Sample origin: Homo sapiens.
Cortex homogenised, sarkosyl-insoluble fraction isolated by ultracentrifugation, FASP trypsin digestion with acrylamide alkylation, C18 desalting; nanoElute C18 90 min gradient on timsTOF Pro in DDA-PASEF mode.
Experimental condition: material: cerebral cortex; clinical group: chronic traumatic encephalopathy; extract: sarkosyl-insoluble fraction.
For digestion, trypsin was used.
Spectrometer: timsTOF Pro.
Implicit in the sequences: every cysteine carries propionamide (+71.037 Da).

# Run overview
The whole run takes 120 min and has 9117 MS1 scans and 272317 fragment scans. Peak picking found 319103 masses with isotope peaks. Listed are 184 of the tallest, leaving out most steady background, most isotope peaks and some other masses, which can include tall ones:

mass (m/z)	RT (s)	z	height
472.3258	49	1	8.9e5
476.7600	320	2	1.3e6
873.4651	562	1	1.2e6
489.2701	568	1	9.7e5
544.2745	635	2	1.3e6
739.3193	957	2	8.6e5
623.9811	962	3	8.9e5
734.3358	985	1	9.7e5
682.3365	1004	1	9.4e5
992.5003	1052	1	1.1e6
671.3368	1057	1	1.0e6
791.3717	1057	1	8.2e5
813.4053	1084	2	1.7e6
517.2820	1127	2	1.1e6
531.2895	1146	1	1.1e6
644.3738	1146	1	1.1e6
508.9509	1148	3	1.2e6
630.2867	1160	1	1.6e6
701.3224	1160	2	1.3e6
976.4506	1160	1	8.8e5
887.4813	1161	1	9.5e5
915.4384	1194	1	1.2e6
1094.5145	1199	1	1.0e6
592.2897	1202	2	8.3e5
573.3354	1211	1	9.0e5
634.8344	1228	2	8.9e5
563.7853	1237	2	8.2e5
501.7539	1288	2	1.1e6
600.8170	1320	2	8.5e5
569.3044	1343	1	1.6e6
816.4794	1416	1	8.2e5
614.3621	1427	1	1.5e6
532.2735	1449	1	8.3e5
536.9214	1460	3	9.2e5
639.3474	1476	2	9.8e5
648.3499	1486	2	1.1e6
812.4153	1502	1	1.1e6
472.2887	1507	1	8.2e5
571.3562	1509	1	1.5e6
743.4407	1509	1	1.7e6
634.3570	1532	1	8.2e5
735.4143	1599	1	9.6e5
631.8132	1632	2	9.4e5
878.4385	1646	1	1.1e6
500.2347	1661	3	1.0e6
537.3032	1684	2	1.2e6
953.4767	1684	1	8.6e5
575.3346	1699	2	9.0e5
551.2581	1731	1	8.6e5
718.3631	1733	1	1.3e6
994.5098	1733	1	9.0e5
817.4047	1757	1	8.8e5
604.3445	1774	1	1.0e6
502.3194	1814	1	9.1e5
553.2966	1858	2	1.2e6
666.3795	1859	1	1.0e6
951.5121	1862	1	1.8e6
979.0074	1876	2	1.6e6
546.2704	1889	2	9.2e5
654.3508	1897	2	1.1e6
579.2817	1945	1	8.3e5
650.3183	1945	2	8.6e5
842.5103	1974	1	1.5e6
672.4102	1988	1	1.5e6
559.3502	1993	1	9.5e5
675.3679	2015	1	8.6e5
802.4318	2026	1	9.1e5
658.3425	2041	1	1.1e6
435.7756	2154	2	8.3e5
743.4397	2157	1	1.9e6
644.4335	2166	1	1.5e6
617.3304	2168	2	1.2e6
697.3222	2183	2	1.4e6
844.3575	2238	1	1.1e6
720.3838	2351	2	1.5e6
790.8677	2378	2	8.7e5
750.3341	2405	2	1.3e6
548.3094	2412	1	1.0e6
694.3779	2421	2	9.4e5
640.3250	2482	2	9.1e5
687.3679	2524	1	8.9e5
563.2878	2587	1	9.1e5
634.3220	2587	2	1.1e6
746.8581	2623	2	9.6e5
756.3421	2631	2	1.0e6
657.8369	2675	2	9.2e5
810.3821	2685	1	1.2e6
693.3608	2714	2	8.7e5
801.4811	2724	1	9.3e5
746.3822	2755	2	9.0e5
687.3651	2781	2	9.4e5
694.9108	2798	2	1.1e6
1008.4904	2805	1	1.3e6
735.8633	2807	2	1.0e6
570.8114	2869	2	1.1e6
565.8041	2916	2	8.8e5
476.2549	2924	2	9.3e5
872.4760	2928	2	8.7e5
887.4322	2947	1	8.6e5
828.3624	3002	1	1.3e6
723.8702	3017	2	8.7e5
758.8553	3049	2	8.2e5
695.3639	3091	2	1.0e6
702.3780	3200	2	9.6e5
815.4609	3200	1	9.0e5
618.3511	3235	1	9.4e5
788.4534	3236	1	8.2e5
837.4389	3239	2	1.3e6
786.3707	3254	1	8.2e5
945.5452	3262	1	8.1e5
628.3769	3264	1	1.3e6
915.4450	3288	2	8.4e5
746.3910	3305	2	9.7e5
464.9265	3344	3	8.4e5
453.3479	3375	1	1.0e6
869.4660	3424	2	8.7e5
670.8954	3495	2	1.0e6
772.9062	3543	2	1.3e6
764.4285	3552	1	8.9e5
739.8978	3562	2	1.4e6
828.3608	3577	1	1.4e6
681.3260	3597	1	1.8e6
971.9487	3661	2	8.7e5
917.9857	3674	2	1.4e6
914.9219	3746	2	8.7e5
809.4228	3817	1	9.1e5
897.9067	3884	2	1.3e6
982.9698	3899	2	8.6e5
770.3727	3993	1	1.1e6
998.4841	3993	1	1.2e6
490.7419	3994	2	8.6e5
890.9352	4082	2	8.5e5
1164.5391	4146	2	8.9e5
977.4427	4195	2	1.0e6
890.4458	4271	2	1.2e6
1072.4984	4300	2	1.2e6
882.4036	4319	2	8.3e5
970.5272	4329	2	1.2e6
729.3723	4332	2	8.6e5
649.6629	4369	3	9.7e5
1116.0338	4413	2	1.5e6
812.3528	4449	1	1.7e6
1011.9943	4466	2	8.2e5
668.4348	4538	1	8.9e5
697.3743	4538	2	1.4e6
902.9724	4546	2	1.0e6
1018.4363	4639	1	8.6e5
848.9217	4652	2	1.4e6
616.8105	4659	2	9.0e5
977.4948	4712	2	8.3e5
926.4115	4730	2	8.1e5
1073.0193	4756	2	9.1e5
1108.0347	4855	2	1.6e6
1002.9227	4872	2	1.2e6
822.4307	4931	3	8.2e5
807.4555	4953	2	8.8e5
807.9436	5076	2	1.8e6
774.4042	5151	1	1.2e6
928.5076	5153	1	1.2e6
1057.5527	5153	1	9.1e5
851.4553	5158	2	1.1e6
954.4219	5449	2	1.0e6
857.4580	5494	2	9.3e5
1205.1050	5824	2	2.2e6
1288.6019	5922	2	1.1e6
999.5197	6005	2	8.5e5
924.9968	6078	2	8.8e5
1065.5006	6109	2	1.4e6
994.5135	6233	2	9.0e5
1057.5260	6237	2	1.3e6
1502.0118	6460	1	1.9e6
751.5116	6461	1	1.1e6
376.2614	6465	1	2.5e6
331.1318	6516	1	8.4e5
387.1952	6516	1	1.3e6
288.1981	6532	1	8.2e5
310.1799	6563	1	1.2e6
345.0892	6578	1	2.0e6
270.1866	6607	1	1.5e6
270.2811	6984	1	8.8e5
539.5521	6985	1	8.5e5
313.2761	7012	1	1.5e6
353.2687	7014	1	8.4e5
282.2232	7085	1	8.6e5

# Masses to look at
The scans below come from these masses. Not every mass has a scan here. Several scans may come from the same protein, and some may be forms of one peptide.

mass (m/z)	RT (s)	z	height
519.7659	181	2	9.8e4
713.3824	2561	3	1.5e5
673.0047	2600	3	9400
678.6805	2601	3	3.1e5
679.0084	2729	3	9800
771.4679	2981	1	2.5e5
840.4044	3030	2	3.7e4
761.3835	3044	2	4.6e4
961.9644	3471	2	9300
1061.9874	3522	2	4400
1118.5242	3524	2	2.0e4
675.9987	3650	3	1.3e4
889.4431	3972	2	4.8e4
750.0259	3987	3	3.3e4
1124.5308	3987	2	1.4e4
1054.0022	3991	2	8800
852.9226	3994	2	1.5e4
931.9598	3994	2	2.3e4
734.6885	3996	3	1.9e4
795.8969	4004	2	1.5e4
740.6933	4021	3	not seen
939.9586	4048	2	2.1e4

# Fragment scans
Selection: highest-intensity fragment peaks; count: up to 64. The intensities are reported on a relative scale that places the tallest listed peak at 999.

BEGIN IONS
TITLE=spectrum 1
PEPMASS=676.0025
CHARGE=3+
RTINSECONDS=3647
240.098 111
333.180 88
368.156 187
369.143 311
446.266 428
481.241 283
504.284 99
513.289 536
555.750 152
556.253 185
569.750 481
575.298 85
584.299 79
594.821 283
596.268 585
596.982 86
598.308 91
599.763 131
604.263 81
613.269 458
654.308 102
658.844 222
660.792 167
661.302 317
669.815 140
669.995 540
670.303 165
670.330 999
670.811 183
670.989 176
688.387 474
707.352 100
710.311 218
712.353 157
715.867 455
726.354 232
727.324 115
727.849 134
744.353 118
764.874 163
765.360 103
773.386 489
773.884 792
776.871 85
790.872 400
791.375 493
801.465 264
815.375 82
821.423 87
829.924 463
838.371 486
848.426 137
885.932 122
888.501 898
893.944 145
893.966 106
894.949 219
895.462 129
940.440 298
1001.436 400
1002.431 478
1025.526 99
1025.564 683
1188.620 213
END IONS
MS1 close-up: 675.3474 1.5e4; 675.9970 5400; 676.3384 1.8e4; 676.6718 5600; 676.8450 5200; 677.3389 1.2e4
Match: QE[-18.0106]QIDNQYHSLLELGEK [highly likely, 85%]
Protein: a variant or close relative of Spectrin alpha chain, non-erythrocytic 1 (SPTAN1, Q13813)
Labelled peaks: b2 240.098; y3 333.180; b3 368.156; y4 446.266; b4 481.241; y9-H2O^2 504.284; y9^2 513.289; b9^2 569.750; y5 575.298; y10^2 594.821; b5 596.268; b10-H2O^2 604.263; b10^2 613.269; y11^2 658.844; b11-H2O^2 660.792; b11-NH3^2 661.302; b11^2 669.815; parent-H2O^3 669.995; parent-NH3^3 670.330; y6 688.387; y12-NH3^2 707.352; b6 710.311; y12^2 715.867; b12^2 726.354; y13-NH3^2 764.874; y13^2 773.386; y13^2 13C 773.884; b13^2 790.872; b13^2 13C 791.375; y7 801.465; y14-NH3^2 821.423; y14^2 829.924; b7 838.371; y8 888.501; y15^2 893.944; b16^2 940.440; b8 1001.436; b8 13C 1002.431; y9 1025.564; y10 1188.620

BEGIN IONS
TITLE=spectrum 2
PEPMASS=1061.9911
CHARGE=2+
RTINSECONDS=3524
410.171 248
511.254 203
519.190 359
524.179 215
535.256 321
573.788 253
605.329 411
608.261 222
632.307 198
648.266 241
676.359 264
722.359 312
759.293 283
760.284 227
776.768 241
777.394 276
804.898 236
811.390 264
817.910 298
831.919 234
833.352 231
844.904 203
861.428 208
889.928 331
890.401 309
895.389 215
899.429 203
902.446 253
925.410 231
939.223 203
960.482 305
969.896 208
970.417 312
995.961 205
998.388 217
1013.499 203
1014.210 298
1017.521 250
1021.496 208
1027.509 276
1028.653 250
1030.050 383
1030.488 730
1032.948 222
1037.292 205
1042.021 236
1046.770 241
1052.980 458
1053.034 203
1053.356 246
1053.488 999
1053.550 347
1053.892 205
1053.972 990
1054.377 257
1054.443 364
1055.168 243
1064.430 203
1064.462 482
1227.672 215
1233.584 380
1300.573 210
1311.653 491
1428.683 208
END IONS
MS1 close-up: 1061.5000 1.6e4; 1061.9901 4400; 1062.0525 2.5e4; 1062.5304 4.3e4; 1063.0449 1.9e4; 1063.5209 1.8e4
Match: DETGNLM[+15.9949]ISEGHFASETIR [more likely than not, 75%]
Protein: Spectrin alpha chain, non-erythrocytic 1 (SPTAN1, Q13813), if the peptide is right
Labelled peaks: y10^2 573.788; y5 605.329; y6 676.359; b7-H2O 759.293; b7-NH3 760.284; b8 890.401; y8 960.482; y18-NH3^2 995.961; y9 1017.521; parent-H2O^2 1052.980; parent-NH3^2 1053.488; y11 1233.584; b12 1300.573

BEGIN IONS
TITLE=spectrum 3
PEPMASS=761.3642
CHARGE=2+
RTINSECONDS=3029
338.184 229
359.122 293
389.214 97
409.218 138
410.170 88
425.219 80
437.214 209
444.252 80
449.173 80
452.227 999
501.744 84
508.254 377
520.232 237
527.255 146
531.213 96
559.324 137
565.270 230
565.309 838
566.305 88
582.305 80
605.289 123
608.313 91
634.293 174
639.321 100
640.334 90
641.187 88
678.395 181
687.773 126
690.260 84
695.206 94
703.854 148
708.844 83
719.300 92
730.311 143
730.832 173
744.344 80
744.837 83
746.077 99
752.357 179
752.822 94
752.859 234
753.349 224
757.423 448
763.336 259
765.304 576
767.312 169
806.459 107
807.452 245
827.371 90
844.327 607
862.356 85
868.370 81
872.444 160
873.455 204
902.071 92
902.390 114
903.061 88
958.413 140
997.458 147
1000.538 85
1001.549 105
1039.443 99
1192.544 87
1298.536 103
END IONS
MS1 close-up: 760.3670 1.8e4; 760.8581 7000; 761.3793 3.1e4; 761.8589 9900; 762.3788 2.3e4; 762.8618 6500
Match: DENYKDPTNLQGK [almost certain, 99%]
Protein: Spectrin alpha chain, non-erythrocytic 1 (SPTAN1, Q13813)
Labelled peaks: b3 359.122; y5 559.324; y10^2 582.305; y11^2 639.321; y12^2 703.854; parent-H2O^2 752.357; parent-NH3^2 752.859; y7 757.423; b6 765.304; b7 862.356; y8 872.444; y9 1000.538; y9 13C 1001.549

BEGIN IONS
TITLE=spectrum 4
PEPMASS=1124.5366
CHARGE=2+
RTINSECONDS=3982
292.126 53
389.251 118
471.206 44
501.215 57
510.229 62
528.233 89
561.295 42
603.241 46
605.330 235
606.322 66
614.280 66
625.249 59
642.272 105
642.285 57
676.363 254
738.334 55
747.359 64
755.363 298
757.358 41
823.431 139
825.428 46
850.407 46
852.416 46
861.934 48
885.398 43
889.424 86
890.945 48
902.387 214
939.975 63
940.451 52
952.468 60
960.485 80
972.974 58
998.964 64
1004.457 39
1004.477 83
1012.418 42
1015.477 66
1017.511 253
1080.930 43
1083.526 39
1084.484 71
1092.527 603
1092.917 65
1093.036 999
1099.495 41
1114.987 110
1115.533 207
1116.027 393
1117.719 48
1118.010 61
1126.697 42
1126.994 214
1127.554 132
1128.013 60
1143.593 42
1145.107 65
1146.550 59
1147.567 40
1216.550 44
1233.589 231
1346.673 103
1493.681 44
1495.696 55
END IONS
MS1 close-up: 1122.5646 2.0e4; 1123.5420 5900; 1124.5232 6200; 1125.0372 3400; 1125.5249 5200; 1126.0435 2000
Match: [+27.9949]-LDETGNLMISEGHFASETIR [less likely, 35%]
Protein: Spectrin alpha chain, non-erythrocytic 1 (SPTAN1, Q13813), if the peptide is right
Labelled peaks: y3 389.251; y5 605.330; y6 676.363; y7 823.431; b8 902.387; y8 960.485; b9 1015.477; y9 1017.511; parent-H2O^2 1115.533; parent-NH3^2 1116.027; y10 1146.550; y11-NH3 1216.550; y11 1233.589; y12 1346.673

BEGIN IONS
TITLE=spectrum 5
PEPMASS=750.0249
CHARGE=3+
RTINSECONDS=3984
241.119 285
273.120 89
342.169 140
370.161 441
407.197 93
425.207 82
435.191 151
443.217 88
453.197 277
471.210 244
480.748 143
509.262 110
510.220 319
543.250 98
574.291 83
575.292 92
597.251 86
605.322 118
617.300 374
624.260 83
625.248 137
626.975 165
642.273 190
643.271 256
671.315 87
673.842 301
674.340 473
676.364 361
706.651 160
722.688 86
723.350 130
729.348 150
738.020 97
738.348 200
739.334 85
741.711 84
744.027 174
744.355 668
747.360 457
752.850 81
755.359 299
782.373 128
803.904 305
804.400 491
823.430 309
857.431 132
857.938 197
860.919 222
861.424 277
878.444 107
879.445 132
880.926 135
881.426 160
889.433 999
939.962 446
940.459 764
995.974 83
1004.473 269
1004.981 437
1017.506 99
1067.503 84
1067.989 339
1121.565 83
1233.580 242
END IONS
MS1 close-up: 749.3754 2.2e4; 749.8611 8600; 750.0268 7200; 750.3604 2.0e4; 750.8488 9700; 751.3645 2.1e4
Match: [+27.9949]-LDETGNLMISEGHFASETIR [less likely, 35%]; alternatively LDET[+27.9949]GNLMISEGHFASETIR [less likely, 5%]
The fragments leave the site open.
Protein: Spectrin alpha chain, non-erythrocytic 1 (SPTAN1, Q13813), if the peptide is right
Labelled peaks, assuming the first: TGN internal 273.120; y8^2 480.748; y9^2 509.262; y5 605.322; y11^2 617.300; y12^2 673.842; y12^2 13C 674.340; y6 676.364; parent-H2O^3 744.027; parent-NH3^3 744.355; y7 823.430; y16^2 881.426; y9 1017.506; y11 1233.580

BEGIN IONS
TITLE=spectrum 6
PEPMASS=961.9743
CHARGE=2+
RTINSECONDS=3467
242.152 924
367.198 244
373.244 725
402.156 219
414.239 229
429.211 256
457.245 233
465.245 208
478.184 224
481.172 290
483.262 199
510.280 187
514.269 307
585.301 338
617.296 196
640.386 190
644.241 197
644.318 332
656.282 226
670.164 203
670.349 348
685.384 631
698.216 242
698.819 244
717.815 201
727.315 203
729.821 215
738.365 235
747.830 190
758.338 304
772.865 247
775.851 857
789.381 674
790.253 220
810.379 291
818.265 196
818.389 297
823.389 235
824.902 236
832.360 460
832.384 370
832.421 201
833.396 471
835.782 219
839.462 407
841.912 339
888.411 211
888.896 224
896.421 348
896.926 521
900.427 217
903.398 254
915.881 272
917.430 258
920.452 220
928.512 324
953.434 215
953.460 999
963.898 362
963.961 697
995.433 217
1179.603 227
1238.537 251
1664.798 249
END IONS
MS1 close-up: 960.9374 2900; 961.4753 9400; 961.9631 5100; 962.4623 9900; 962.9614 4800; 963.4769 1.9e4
Match: LQTASDESYKDPTNIQL [almost certain, 99%]
Protein: a variant or close relative of Spectrin alpha chain, non-erythrocytic 1 (SPTAN1, Q13813)
Labelled peaks: b2 242.152; y3 373.244; b4 414.239; b5-H2O 483.262; y6 685.384; b7-H2O 727.315; b14^2 775.851; b15-H2O^2 823.389; b8 832.360; b15^2 832.384; b16^2 896.421; y16-NH3^2 896.926; y8 928.512; parent-NH3^2 953.460; b9 995.433; b11 1238.537; y15-NH3 1664.798

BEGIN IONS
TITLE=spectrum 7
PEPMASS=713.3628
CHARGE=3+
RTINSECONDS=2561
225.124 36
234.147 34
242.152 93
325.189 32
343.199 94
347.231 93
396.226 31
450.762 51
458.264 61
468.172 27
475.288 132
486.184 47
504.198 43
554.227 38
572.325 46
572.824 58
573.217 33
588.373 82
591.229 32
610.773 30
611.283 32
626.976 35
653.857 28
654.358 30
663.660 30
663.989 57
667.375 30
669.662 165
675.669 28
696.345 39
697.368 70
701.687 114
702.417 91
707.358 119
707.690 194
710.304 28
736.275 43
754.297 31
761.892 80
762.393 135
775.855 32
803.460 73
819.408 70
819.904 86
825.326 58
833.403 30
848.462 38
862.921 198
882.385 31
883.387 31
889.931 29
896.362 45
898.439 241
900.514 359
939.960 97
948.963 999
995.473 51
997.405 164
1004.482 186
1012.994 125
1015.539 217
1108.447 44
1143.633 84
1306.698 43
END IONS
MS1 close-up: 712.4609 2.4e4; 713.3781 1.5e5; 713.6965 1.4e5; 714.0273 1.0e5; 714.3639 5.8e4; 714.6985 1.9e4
Against scan 6, the neutral mass is about 215.13 Da heavier. The peaks in common include that scan's b2 and b14^2. Moved by the same mass: that scan's y3 to 588.373 (y5 here), y6 to 900.514 (y8 here), y8 to 1143.633 (y10 here).
Match: LQTASDESYKDPTNIQLSK [almost certain, 99%]
Protein: a variant or close relative of Spectrin alpha chain, non-erythrocytic 1 (SPTAN1, Q13813)
Labelled peaks: b2-NH3 225.124; y2 234.147; b2 242.152; b3-H2O 325.189; b3 343.199; y3 347.231; b4-H2O 396.226; y8^2 450.762; y4-NH3 458.264; y4 475.288; y10^2 572.325; y10^2 13C 572.824; y5 588.373; b11-H2O^2 610.773; y11^2 653.857; y11^2 13C 654.358; PTNIQL internal 667.375; y18^3 675.669; y12^2 697.368; y6 702.417; parent-H2O^3 707.358; parent-NH3^3 707.690; y13^2 761.892; y13^2 13C 762.393; b14^2 775.855; y7 803.460; y14^2 819.408; y14^2 13C 819.904; y15^2 862.921; y16-NH3^2 889.931; y16^2 898.439; y8 900.514; y17-H2O^2 939.960; y17^2 948.963; y18-NH3^2 1004.482; y18^2 1012.994; y9 1015.539; y10 1143.633; y11 1306.698

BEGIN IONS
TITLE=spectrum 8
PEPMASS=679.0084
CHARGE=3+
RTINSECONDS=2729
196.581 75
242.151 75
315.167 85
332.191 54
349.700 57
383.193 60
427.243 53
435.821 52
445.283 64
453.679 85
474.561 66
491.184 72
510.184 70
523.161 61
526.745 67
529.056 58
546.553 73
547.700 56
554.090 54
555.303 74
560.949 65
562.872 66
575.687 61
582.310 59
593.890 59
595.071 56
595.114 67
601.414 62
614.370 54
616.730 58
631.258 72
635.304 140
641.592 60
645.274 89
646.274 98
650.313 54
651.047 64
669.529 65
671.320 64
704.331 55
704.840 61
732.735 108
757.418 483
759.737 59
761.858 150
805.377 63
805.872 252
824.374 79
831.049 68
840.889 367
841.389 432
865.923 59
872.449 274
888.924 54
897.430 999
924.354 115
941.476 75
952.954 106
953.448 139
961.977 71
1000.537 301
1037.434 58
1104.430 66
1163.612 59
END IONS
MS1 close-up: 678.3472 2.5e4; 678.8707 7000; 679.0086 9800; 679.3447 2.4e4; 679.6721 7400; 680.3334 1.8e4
Compared with scan 3, this peptide measures about 513.29 Da heavier. Shared peaks include scan 3's y7, y8, y9 and y10^2.
Match: LQIASDEN[+0.9840]YKDPTNLQGK [highly likely, 95%]
Protein: Spectrin alpha chain, non-erythrocytic 1 (SPTAN1, Q13813)
Labelled peaks: b2 242.151; y3-NH3 315.167; y3 332.191; y4 445.283; y10^2 582.310; y12^2 704.331; y7 757.418; y13^2 761.858; y14^2 805.377; y15^2 840.889; y15^2 13C 841.389; y8 872.449; y16-NH3^2 888.924; y16^2 897.430; y17-NH3^2 952.954; y17-NH3^2 13C 953.448; y9 1000.537; y10 1163.612

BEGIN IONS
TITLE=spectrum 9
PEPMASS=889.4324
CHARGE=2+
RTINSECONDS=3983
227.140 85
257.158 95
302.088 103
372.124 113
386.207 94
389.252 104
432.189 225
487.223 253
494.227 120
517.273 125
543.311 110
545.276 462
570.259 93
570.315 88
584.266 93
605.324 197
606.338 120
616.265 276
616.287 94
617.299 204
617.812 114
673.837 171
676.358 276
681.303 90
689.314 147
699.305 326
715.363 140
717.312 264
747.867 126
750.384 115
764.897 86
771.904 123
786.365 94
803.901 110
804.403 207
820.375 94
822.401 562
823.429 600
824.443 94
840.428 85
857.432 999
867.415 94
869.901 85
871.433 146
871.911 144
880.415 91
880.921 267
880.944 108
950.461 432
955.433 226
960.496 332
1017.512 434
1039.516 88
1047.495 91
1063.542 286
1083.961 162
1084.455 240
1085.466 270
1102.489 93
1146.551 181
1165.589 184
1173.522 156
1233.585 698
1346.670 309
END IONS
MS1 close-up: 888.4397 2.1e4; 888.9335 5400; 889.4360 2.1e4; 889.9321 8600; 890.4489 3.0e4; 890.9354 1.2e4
Match: GNLM[+15.9949]ISEGHFASETIR [almost certain, 99%]
Protein: Spectrin alpha chain, non-erythrocytic 1 (SPTAN1, Q13813)
Labelled peaks: a3 257.158; y3 389.252; b4 432.189; b5 545.276; y5 605.324; y11^2 617.299; y12^2 673.837; y6 676.358; y14-CH4SO^2 771.904; y14^2 803.901; y14^2 13C 804.403; y7 823.429; parent-CH4SO^2 857.432; parent-H2O^2 880.415; parent-NH3^2 880.921; b9 955.433; y8 960.496; y9 1017.512; b10-NH3 1085.466; b10 1102.489; y10 1146.551; b11 1173.522; y11 1233.585; y12 1346.670

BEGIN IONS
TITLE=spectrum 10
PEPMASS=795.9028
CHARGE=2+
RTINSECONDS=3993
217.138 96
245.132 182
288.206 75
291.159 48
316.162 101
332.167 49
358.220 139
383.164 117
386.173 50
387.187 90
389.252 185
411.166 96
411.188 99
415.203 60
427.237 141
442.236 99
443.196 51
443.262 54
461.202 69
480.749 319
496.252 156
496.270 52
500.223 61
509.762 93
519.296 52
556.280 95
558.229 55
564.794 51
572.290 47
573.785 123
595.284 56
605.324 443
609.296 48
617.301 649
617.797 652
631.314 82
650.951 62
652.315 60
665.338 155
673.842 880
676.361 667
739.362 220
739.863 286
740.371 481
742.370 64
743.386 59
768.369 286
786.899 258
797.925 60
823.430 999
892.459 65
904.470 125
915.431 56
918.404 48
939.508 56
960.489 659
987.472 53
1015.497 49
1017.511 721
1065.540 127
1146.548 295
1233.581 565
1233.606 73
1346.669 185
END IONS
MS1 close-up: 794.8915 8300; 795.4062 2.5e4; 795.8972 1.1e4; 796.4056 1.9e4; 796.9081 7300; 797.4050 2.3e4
Compared with scan 9, this peptide measures about 187.06 Da lighter. The peaks in common include that scan's y7, y8, y9, y10, y11, y11^2, y12 and y12^2. Shifted by that mass: that scan's b4 to 245.132 (b2 here), b5 to 358.220 (b3 here), b9 to 768.369 (b7 here), b10 to 915.431 (b8 here).
Match: LMISEGHFASETIR [almost certain, 99%]
Protein: Spectrin alpha chain, non-erythrocytic 1 (SPTAN1, Q13813)
Labelled peaks: a2 217.138; b2 245.132; y2 288.206; MIS internal 332.167; b3 358.220; ISEG internal 387.187; y3 389.252; SEGH internal 411.166; b4-H2O 427.237; y8^2 480.749; b5-H2O 556.280; y10^2 573.785; y5 605.324; y11^2 617.301; y11^2 13C 617.797; b6 631.314; b12^2 652.315; y12-NH3^2 665.338; y12^2 673.842; y6 676.361; y13^2 739.362; y13^2 13C 739.863; y13^2 13C2 740.371; b7 768.369; parent-H2O^2 786.899; y7 823.430; b8 915.431; y8 960.489; y9 1017.511; y10 1146.548; y11 1233.581; y12 1346.669

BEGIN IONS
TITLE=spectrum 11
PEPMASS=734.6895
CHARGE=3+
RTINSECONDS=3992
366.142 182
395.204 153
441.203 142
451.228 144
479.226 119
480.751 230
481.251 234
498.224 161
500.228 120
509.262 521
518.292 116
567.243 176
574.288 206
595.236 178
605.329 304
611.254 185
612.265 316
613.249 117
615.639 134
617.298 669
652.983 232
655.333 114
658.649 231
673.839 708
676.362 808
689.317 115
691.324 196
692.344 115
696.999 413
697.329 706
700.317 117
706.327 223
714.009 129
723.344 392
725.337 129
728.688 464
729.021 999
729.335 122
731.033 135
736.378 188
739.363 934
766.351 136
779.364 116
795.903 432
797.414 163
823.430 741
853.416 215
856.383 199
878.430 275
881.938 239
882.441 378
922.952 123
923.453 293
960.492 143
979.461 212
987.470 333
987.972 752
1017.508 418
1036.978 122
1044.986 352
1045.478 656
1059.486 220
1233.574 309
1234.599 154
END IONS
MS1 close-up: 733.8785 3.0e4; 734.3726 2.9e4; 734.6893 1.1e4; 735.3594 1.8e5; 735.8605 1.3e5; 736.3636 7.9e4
Against scan 10, this peptide measures about 611.26 Da heavier. Shared peaks include that scan's y7, y8, y8^2, y9, y11, y11^2, y12^2 and y13^2. Moved by the same mass: that scan's b2 to 856.383 (b8 here).
Match: LDET[-18.0106]GNLMISEGHFASETIR [more likely than not, 80%]
Protein: Spectrin alpha chain, non-erythrocytic 1 (SPTAN1, Q13813), if the peptide is right
Labelled peaks: b4 441.203; y8^2 480.751; y8^2 13C 481.251; b5 498.224; y9^2 509.262; y4 518.292; b6-NH3 595.236; y5 605.329; b6 612.265; y17^3 615.639; y11^2 617.298; y18^3 658.649; y12^2 673.839; y6 676.362; y19^3 696.999; y19^3 13C 697.329; b7 725.337; parent-H2O^3 728.688; parent-NH3^3 729.021; y13^2 739.363; y14^2 795.903; y7 823.430; b8 856.383; y17^2 922.952; y8 960.492; y18^2 987.470; y18^2 13C 987.972; y9 1017.508; y19^2 1044.986; y11 1233.574

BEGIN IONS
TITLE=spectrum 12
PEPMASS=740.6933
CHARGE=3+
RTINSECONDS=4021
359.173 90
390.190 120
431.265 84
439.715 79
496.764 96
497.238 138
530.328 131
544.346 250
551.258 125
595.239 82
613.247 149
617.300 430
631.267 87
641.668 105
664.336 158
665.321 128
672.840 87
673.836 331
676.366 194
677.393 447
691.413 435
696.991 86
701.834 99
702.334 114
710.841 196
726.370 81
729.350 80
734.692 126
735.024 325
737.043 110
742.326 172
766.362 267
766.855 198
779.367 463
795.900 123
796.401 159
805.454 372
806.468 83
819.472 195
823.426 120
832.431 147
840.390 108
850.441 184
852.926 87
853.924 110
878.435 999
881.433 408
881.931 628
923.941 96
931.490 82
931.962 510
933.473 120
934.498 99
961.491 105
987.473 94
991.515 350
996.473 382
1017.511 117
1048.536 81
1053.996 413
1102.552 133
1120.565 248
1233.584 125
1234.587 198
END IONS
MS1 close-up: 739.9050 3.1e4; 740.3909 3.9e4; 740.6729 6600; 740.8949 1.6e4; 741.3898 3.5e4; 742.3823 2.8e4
Relative to scan 10, the neutral mass is about 629.27 Da heavier. Recurring here: scan 10's y6, y7, y9, y11, y11^2 and y12^2. Shifted by that mass, divided by the ion's charge: that scan's b3 to 987.473 (b9 here), y13^2 to 1053.996 (y19^2 here).
Match: LDETGNLMISEGHFASETIR [almost certain, 99%]
Protein: Spectrin alpha chain, non-erythrocytic 1 (SPTAN1, Q13813)
Labelled peaks: NLM internal 359.173; b6-NH3 613.247; y11^2 617.300; y12-NH3^2 665.321; y12^2 673.836; y6 676.366; parent-H2O^3 734.692; parent-NH3^3 735.024; y14^2 795.900; y14^2 13C 796.401; y7 823.426; y15^2 852.926; y16^2 881.433; y16^2 13C 881.931; y17^2 931.962; b9 987.473; y18^2 996.473; y9 1017.511; y19^2 1053.996; y11 1233.584

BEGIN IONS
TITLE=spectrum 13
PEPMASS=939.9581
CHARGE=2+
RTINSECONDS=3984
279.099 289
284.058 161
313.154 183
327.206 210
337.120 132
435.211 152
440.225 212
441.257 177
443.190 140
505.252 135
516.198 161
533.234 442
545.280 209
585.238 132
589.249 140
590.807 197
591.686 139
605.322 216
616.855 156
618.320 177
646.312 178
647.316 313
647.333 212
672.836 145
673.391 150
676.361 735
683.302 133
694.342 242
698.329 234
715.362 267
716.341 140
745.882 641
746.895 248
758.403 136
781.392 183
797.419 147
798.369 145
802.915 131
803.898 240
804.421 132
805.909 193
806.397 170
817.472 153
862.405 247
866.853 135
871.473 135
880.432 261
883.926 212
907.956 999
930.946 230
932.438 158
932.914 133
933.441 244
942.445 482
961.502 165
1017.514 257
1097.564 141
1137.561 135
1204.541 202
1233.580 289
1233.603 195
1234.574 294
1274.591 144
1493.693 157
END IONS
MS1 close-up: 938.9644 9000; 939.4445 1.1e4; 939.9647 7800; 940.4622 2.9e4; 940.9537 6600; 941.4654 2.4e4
Against scan 9, this peptide measures about 101.05 Da heavier. The peaks in common include scan 9's y5, y6, y9, y11 and y14^2. Moved by the same mass: that scan's b4 to 533.234 (b5 here), b5 to 646.312 (b6 here), b11 to 1274.591 (b12 here).
Match: TGNLM[+15.9949]ISEGHFASETIR [more likely than not, 70%]
Protein: Spectrin alpha chain, non-erythrocytic 1 (SPTAN1, Q13813), if the peptide is right
Labelled peaks: b5 533.234; y5 605.322; b6 646.312; y6 676.361; b7-NH3 716.341; y14^2 803.898; y7-NH3 806.397; b8 862.405; y16-H2O^2 880.432; parent-CH4SO^2 907.956; parent-H2O^2 930.946; y9 1017.514; y11 1233.580; y11 13C 1234.574; b12 1274.591; y13 1493.693

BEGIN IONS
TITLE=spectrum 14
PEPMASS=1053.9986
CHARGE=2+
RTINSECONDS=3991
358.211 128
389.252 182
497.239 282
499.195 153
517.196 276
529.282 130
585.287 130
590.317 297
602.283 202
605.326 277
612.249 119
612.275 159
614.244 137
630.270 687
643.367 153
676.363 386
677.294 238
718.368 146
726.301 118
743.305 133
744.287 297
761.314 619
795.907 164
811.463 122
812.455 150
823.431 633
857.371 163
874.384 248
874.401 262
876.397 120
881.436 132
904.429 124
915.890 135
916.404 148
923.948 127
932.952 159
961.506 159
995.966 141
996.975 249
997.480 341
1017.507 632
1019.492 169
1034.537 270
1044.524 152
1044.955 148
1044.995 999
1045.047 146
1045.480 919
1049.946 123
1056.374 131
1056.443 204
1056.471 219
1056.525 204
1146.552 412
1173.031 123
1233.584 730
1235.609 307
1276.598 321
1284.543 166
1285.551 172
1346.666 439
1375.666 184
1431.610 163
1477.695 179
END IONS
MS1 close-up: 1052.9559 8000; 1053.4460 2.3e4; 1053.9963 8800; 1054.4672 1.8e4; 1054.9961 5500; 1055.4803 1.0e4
Relative to scan 12, the neutral mass is about 113.08 Da lighter. Shared peaks include scan 12's y6, y7, y9, y11, y14^2 and y16^2. Shifted by that mass: scan 12's b9 to 874.401 (b8 here).
Match: DETGNLMISEGHFASETIR [almost certain, 99%]
Protein: Spectrin alpha chain, non-erythrocytic 1 (SPTAN1, Q13813)
Labelled peaks: y3 389.252; b5 517.196; y5 605.326; b6-H2O 612.275; b6 630.270; y6 676.363; b7-H2O 743.305; b7-NH3 744.287; b7 761.314; y14^2 795.907; y7 823.431; b8-NH3 857.371; b8 874.401; y16^2 881.436; y9 1017.507; parent-H2O^2 1044.995; parent-NH3^2 1045.480; y10 1146.552; y11 1233.584; b12 1284.543; b12 13C 1285.551; y12 1346.666; b13 1431.610; y13 1477.695

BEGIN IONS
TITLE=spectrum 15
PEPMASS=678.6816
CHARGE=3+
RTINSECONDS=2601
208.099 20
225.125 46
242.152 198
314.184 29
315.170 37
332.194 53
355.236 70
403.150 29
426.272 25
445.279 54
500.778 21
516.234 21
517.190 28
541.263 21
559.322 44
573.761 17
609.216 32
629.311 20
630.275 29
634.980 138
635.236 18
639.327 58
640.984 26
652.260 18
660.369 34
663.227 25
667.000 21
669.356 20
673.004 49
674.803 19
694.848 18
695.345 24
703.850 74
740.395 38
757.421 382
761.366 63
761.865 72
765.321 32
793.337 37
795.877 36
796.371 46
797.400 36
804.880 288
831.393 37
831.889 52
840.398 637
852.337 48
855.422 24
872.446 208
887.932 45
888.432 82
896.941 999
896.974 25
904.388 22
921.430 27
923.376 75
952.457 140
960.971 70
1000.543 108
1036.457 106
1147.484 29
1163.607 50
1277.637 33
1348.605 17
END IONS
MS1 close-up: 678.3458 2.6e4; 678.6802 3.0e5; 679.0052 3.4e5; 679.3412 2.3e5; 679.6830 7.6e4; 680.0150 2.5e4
Compared with scan 8, this peptide measures about 0.98 Da lighter. Recurring here: scan 8's b2, y3, y4, y7, y8, y9 and y10. Moved by the same mass, divided by the ion's charge: scan 8's y12^2 to 703.850, y13^2 to 761.366, y14^2 to 804.880, y15^2 to 840.398, y16^2 to 896.941.
Match: LQIASDENYKDPTNLQGK [almost certain, 99%]
Protein: Spectrin alpha chain, non-erythrocytic 1 (SPTAN1, Q13813)
Labelled peaks: b2-NH3 225.125; b2 242.152; y3-H2O 314.184; y3-NH3 315.170; y3 332.194; b3 355.236; ASDE internal 403.150; b4 426.272; y4 445.279; y9^2 500.778; y5 559.322; y11^2 639.327; y17^3 640.984; y6 660.369; parent-NH3^3 673.004; y12-H2O^2 694.848; y12-NH3^2 695.345; y12^2 703.850; y7-NH3 740.395; y7 757.421; y13^2 761.366; y13^2 13C 761.865; y14-H2O^2 795.877; y14-NH3^2 796.371; y14^2 804.880; y15-H2O^2 831.393; y15-NH3^2 831.889; y15^2 840.398; y8-NH3 855.422; y8 872.446; y16-H2O^2 887.932; y16-NH3^2 888.432; y16^2 896.941; y17-NH3^2 952.457; y17^2 960.971; y9 1000.543; y10 1163.607; y11 1277.637

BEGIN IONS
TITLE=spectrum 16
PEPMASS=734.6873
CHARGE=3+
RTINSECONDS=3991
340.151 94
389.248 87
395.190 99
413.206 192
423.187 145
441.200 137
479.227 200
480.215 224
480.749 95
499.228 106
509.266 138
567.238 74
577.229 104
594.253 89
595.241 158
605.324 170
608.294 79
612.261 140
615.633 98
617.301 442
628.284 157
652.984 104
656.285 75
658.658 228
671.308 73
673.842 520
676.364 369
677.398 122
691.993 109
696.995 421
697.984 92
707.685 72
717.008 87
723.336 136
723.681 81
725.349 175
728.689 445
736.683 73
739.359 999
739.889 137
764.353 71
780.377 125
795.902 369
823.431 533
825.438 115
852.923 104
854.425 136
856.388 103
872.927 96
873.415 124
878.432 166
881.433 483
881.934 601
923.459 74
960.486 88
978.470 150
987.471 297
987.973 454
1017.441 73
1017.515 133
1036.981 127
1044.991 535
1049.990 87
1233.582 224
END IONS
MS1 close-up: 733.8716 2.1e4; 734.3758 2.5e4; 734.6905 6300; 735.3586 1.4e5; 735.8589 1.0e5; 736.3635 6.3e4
Match: LDE[-18.0106]TGNLMISEGHFASETIR [about even, 45%]; alternatively LDET[-18.0106]GNLMISEGHFASETIR [less likely, 35%]; alternatively LD[-18.0106]ETGNLMISEGHFASETIR [less likely, 10%]
The fragments leave the site open.
Protein: Spectrin alpha chain, non-erythrocytic 1 (SPTAN1, Q13813)
Labelled peaks, assuming the first: b3 340.151; y3 389.248; a4 413.206; b4-H2O 423.187; b4 441.200; b5-H2O 480.215; y8^2 480.749; y9^2 509.266; b6-H2O 594.253; b6-NH3 595.241; y5 605.324; y11-H2O^2 608.294; b6 612.261; y11^2 617.301; y12^2 673.842; y6 676.364; y19^3 696.995; b7 725.349; parent-H2O^3 728.689; y13^2 739.359; y14^2 795.902; y7 823.431; y15^2 852.923; b8 856.388; y16-NH3^2 872.927; y16^2 881.433; y16^2 13C 881.934; y17-NH3^2 923.459; y8 960.486; y18-H2O^2 978.470; y18^2 987.471; y18^2 13C 987.973; y9 1017.515; y19^2 1044.991; y11 1233.582

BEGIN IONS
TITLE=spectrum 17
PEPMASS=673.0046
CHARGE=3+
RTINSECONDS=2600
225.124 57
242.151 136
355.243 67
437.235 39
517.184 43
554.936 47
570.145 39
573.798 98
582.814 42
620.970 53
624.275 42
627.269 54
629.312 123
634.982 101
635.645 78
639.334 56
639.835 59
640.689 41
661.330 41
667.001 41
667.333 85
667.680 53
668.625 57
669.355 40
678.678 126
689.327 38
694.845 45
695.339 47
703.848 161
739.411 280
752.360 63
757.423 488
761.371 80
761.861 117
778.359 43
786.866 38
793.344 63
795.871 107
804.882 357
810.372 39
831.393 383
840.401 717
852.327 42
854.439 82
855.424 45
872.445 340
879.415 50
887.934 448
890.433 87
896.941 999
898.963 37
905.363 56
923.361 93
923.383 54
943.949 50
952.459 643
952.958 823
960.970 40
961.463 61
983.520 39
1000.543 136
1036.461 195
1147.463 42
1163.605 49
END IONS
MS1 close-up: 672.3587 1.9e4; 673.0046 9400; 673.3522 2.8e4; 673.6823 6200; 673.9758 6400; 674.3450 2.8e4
Relative to scan 15, this peptide measures about 17.03 Da lighter. The peaks in common include scan 15's y9, y10, y11^2, y12^2, y13^2, y14^2, y15^2 and y16^2. Moved by the same mass, divided by the ion's charge: that scan's b2 to 225.124, y17^2 to 952.459.
Match: LQ[-17.0265]IASDENYKDPTNLQGK [more likely than not, 75%]
Protein: Spectrin alpha chain, non-erythrocytic 1 (SPTAN1, Q13813), if the peptide is right
Labelled peaks: b2 225.124; LQ internal 242.151; y10-NH3^2 573.798; y11^2 639.334; y11^2 13C 639.835; parent-H2O^3 667.001; parent-NH3^3 667.333; y12-H2O^2 694.845; y12-NH3^2 695.339; y12^2 703.848; y7-H2O 739.411; y13-H2O^2 752.360; y7 757.423; y13^2 761.371; b14-NH3^2 778.359; b14^2 786.866; y14-H2O^2 795.871; y14^2 804.882; y15-H2O^2 831.393; y15^2 840.401; y8-H2O 854.439; y8-NH3 855.424; y8 872.445; y16-H2O^2 887.934; y16^2 896.941; y17-NH3^2 943.949; y17^2 952.459; y17^2 13C 952.958; y9-NH3 983.520; y9 1000.543; y10 1163.605

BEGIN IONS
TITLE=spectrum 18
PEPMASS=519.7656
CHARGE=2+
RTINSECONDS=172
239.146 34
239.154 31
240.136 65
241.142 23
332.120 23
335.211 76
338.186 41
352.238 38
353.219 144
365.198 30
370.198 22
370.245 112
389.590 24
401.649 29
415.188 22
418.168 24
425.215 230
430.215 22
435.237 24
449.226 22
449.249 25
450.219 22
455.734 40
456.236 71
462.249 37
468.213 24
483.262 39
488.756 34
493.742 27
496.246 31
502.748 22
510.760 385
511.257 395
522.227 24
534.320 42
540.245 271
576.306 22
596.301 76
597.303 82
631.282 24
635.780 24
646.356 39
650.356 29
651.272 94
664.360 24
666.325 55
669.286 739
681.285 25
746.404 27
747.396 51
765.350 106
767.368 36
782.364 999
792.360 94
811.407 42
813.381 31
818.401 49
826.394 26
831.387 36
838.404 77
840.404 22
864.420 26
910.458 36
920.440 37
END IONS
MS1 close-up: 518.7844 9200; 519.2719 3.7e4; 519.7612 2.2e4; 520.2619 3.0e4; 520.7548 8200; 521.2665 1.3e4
Match: QKLEDSYR [almost certain, 99%]
Protein: Spectrin alpha chain, non-erythrocytic 1 (SPTAN1, Q13813)
Labelled peaks: b2-H2O 239.154; b2-NH3 240.136; b4-H2O^2 241.142; y2 338.186; b3-H2O 352.238; b3-NH3 353.219; b3 370.245; y3 425.215; y7^2 455.734; parent-H2O^2 510.760; parent-NH3^2 511.257; y4-H2O 522.227; y4 540.245; b5-H2O 596.301; y5-H2O 651.272; y5 669.286; y6-NH3 765.350; y6 782.364; b7 864.420; y7 910.458

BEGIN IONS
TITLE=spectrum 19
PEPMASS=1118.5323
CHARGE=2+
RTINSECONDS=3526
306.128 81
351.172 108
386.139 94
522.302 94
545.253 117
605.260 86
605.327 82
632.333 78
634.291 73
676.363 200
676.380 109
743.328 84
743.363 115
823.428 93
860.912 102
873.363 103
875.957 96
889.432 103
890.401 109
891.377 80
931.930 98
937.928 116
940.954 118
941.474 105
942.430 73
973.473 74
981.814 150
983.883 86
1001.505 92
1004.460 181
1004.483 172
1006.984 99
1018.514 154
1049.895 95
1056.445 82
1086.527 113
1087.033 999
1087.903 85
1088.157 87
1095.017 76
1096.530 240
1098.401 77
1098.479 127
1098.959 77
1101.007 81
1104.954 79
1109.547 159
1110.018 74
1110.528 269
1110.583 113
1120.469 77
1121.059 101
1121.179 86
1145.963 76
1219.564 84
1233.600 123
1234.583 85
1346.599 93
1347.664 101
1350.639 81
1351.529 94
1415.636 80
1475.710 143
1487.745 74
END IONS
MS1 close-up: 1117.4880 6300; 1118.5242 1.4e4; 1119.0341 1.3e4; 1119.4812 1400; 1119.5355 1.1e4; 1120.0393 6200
Relative to scan 12, the neutral mass is about 15.99 Da heavier. Recurring here: scan 12's y6, y7 and y11. Shifted by that mass, divided by the ion's charge: that scan's y15^2 to 860.912, y16^2 to 889.432, y18^2 to 1004.483.
Match: LDETGNLM[+15.9949]ISEGHFASETIR [almost certain, 99%]
Protein: Spectrin alpha chain, non-erythrocytic 1 (SPTAN1, Q13813)
Labelled peaks: y5 605.327; y6 676.363; b7 743.363; y7 823.428; y15^2 860.912; b8-NH3 873.363; y16^2 889.432; b8 890.401; y18^2 1004.483; parent-H2O^2 1109.547; parent-NH3^2 1110.018; b11 1219.564; y11 1233.600; y13-H2O 1475.710

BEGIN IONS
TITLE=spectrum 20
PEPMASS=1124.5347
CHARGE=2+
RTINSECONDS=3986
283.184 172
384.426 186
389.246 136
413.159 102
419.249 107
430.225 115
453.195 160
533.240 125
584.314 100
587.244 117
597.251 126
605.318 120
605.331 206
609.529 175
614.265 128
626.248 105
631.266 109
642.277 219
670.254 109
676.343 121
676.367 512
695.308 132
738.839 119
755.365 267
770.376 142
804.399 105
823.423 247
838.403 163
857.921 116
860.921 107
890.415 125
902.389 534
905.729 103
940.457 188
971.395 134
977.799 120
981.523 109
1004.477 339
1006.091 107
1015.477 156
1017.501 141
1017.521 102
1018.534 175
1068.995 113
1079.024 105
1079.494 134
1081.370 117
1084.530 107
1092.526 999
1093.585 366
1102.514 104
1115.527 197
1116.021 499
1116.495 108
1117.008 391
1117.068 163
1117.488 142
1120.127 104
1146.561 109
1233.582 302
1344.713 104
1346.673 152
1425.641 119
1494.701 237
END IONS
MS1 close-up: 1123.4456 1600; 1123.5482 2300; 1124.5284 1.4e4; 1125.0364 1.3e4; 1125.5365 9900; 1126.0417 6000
Match: [+27.9949]-LDETGNLMISEGHFASETIR [less likely, 35%]
Protein: Spectrin alpha chain, non-erythrocytic 1 (SPTAN1, Q13813), if the peptide is right
Labelled peaks: y3 389.246; y5 605.331; y6 676.367; y7 823.423; b8 902.389; b9 1015.477; y9 1017.521; b10 1102.514; parent-H2O^2 1115.527; parent-NH3^2 1116.021; y10 1146.561; y11 1233.582; y12 1346.673; b13 1425.641

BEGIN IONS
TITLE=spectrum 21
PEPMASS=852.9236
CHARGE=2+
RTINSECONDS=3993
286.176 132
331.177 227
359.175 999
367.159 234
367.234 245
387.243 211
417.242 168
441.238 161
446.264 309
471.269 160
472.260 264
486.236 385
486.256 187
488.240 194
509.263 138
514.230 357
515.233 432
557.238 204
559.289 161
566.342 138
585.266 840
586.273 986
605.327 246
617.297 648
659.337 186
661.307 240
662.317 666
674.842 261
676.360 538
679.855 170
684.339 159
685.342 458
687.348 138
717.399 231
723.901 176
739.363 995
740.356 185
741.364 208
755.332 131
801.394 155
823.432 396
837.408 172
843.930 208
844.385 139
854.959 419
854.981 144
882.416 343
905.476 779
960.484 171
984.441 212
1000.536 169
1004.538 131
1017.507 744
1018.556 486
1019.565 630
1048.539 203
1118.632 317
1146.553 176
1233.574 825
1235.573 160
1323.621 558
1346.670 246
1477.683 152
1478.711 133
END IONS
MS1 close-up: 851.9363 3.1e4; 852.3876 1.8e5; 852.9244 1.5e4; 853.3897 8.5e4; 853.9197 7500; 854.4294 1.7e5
Against scan 10, the neutral mass is about 114.04 Da heavier. The peaks in common include that scan's y7, y8, y9, y10, y11, y11^2, y12 and y13^2. Moved by the same mass: that scan's b2 to 359.175 (b3 here), b3 to 472.260 (b4 here), b7 to 882.416 (b8 here).
Match: NLMISEGHFASETIR [almost certain, 99%]
Protein: Spectrin alpha chain, non-erythrocytic 1 (SPTAN1, Q13813)
Labelled peaks: a3 331.177; b3 359.175; b4 472.260; y9^2 509.263; b5 559.289; b11-H2O^2 585.266; y5 605.327; y11^2 617.297; y6-NH3 659.337; y6 676.360; y13^2 739.363; y7 823.432; parent-H2O^2 843.930; b8 882.416; y8 960.484; y9 1017.507; y10 1146.553; y11 1233.574; y12 1346.670

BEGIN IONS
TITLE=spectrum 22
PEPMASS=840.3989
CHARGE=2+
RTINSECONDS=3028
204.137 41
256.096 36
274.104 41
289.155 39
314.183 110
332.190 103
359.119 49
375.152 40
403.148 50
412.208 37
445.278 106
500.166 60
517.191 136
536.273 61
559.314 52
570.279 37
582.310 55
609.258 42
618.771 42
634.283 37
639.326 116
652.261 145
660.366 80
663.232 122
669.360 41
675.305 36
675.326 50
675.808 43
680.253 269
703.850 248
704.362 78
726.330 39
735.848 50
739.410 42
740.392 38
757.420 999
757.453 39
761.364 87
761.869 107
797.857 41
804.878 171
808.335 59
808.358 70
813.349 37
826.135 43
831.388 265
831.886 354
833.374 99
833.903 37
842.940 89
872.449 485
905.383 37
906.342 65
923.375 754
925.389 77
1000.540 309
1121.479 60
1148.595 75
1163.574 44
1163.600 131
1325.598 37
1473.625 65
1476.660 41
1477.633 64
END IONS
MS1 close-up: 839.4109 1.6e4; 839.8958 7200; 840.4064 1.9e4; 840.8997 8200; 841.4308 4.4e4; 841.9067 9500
Against scan 3, the neutral mass is about 158.07 Da heavier. The peaks in common include that scan's y5, y7, y8, y9, y10^2, y11^2 and y12^2. Shifted by that mass: that scan's b3 to 517.191 (b5 here), b6 to 923.375 (b8 here).
Match: ASDENYKDPTNLQGK [almost certain, 99%]
Protein: Spectrin alpha chain, non-erythrocytic 1 (SPTAN1, Q13813)
Labelled peaks: y2 204.137; b3-H2O 256.096; b3 274.104; y3-H2O 314.183; y3 332.190; DEN internal 359.119; a4 375.152; b4 403.148; y4 445.278; b5-NH3 500.166; b5 517.191; y5 559.314; y10^2 582.310; b11-H2O^2 609.258; y11^2 639.326; a6 652.261; y6 660.366; b6-NH3 663.232; b6 680.253; y12^2 703.850; y7-H2O 739.410; y7-NH3 740.392; y7 757.420; y13^2 761.364; y13^2 13C 761.869; y14^2 804.878; b7 808.358; parent-H2O^2 831.388; parent-NH3^2 831.886; y8 872.449; b8-NH3 906.342; b8 923.375; y9 1000.540; b10 1121.479; y10 1163.600; b13 1476.660

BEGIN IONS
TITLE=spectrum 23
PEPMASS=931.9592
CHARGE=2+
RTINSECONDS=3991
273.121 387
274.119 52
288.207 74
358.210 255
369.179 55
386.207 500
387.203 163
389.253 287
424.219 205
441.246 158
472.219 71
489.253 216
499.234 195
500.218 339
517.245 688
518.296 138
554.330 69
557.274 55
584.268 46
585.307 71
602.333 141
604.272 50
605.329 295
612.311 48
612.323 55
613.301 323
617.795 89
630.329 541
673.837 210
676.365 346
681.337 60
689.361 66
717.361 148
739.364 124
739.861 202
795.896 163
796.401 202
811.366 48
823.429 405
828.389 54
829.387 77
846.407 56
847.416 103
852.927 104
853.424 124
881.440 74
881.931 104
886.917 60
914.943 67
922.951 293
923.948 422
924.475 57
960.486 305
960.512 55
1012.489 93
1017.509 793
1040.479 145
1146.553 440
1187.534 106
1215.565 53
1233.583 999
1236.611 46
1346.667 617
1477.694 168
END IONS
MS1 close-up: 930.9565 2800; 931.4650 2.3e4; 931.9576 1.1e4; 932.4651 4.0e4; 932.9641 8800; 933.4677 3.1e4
Against scan 21, this peptide measures about 158.07 Da heavier. The peaks in common include that scan's y6, y7, y8, y9, y10, y11, y12 and y13^2. Shifted by that mass: that scan's b3 to 517.245 (b5 here), b4 to 630.329 (b6 here), b5 to 717.361 (b7 here), b8 to 1040.479 (b10 here).
Match: TGNLMISEGHFASETIR [almost certain, 99%]
Protein: Spectrin alpha chain, non-erythrocytic 1 (SPTAN1, Q13813)
Labelled peaks: b3 273.121; y2 288.207; a4 358.210; b4-NH3 369.179; b4 386.207; y3 389.253; a5 489.253; b5-H2O 499.234; b5-NH3 500.218; b5 517.245; y4 518.296; a6 602.333; y5 605.329; b6-H2O 612.323; b6-NH3 613.301; b6 630.329; y12^2 673.837; y6 676.365; b7 717.361; y13^2 739.364; y13^2 13C 739.861; y14^2 795.896; y14^2 13C 796.401; y7 823.429; b8-H2O 828.389; b8-NH3 829.387; b8 846.407; y15^2 852.927; y15^2 13C 853.424; y16^2 881.440; parent-H2O^2 922.951; y8 960.486; a10 1012.489; y9 1017.509; b10 1040.479; y10 1146.553; b11 1187.534; y11-H2O 1215.565; y11 1233.583; y12 1346.667; y13 1477.694

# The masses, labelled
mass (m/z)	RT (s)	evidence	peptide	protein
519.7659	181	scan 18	QKLEDSYR	SPTAN1
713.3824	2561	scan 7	LQTASDESYKDPTNIQLSK	a variant or close relative of SPTAN1
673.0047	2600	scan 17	LQ[-17.0265]IASDENYKDPTNLQGK (uncertain)	SPTAN1, if the peptide is right
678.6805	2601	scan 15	LQIASDENYKDPTNLQGK	SPTAN1
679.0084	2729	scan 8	LQIASDEN[+0.9840]YKDPTNLQGK	SPTAN1
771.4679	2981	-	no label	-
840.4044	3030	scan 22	ASDENYKDPTNLQGK	SPTAN1
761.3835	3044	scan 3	DENYKDPTNLQGK	SPTAN1
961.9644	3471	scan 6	LQTASDESYKDPTNIQL	a variant or close relative of SPTAN1
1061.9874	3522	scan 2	DETGNLM[+15.9949]ISEGHFASETIR (uncertain)	SPTAN1, if the peptide is right
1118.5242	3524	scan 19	LDETGNLM[+15.9949]ISEGHFASETIR	SPTAN1
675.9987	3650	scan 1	QE[-18.0106]QIDNQYHSLLELGEK	a variant or close relative of SPTAN1
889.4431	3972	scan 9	GNLM[+15.9949]ISEGHFASETIR	SPTAN1
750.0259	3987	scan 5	[+27.9949]-LDETGNLMISEGHFASETIR (only a guess)	SPTAN1, if the peptide is right
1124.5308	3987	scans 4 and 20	[+27.9949]-LDETGNLMISEGHFASETIR (only a guess)	SPTAN1, if the peptide is right
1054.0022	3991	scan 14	DETGNLMISEGHFASETIR	SPTAN1
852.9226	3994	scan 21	NLMISEGHFASETIR	SPTAN1
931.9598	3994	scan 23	TGNLMISEGHFASETIR	SPTAN1
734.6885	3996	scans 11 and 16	LDET[-18.0106]GNLMISEGHFASETIR (uncertain)	SPTAN1, if the peptide is right
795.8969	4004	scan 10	LMISEGHFASETIR	SPTAN1
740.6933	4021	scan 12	LDETGNLMISEGHFASETIR	SPTAN1
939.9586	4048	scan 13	TGNLM[+15.9949]ISEGHFASETIR (uncertain)	SPTAN1, if the peptide is right

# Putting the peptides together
- Scans 1, 3, 6, 7, 8, 9, 10, 12, 14, 15, 16, 18, 19, 21, 22 and 23: 13 peptides of Spectrin alpha chain, non-erythrocytic 1 (SPTAN1, Q13813) or of its close relatives. Scans 2, 4, 5, 11, 13, 17 and 20 may belong here too.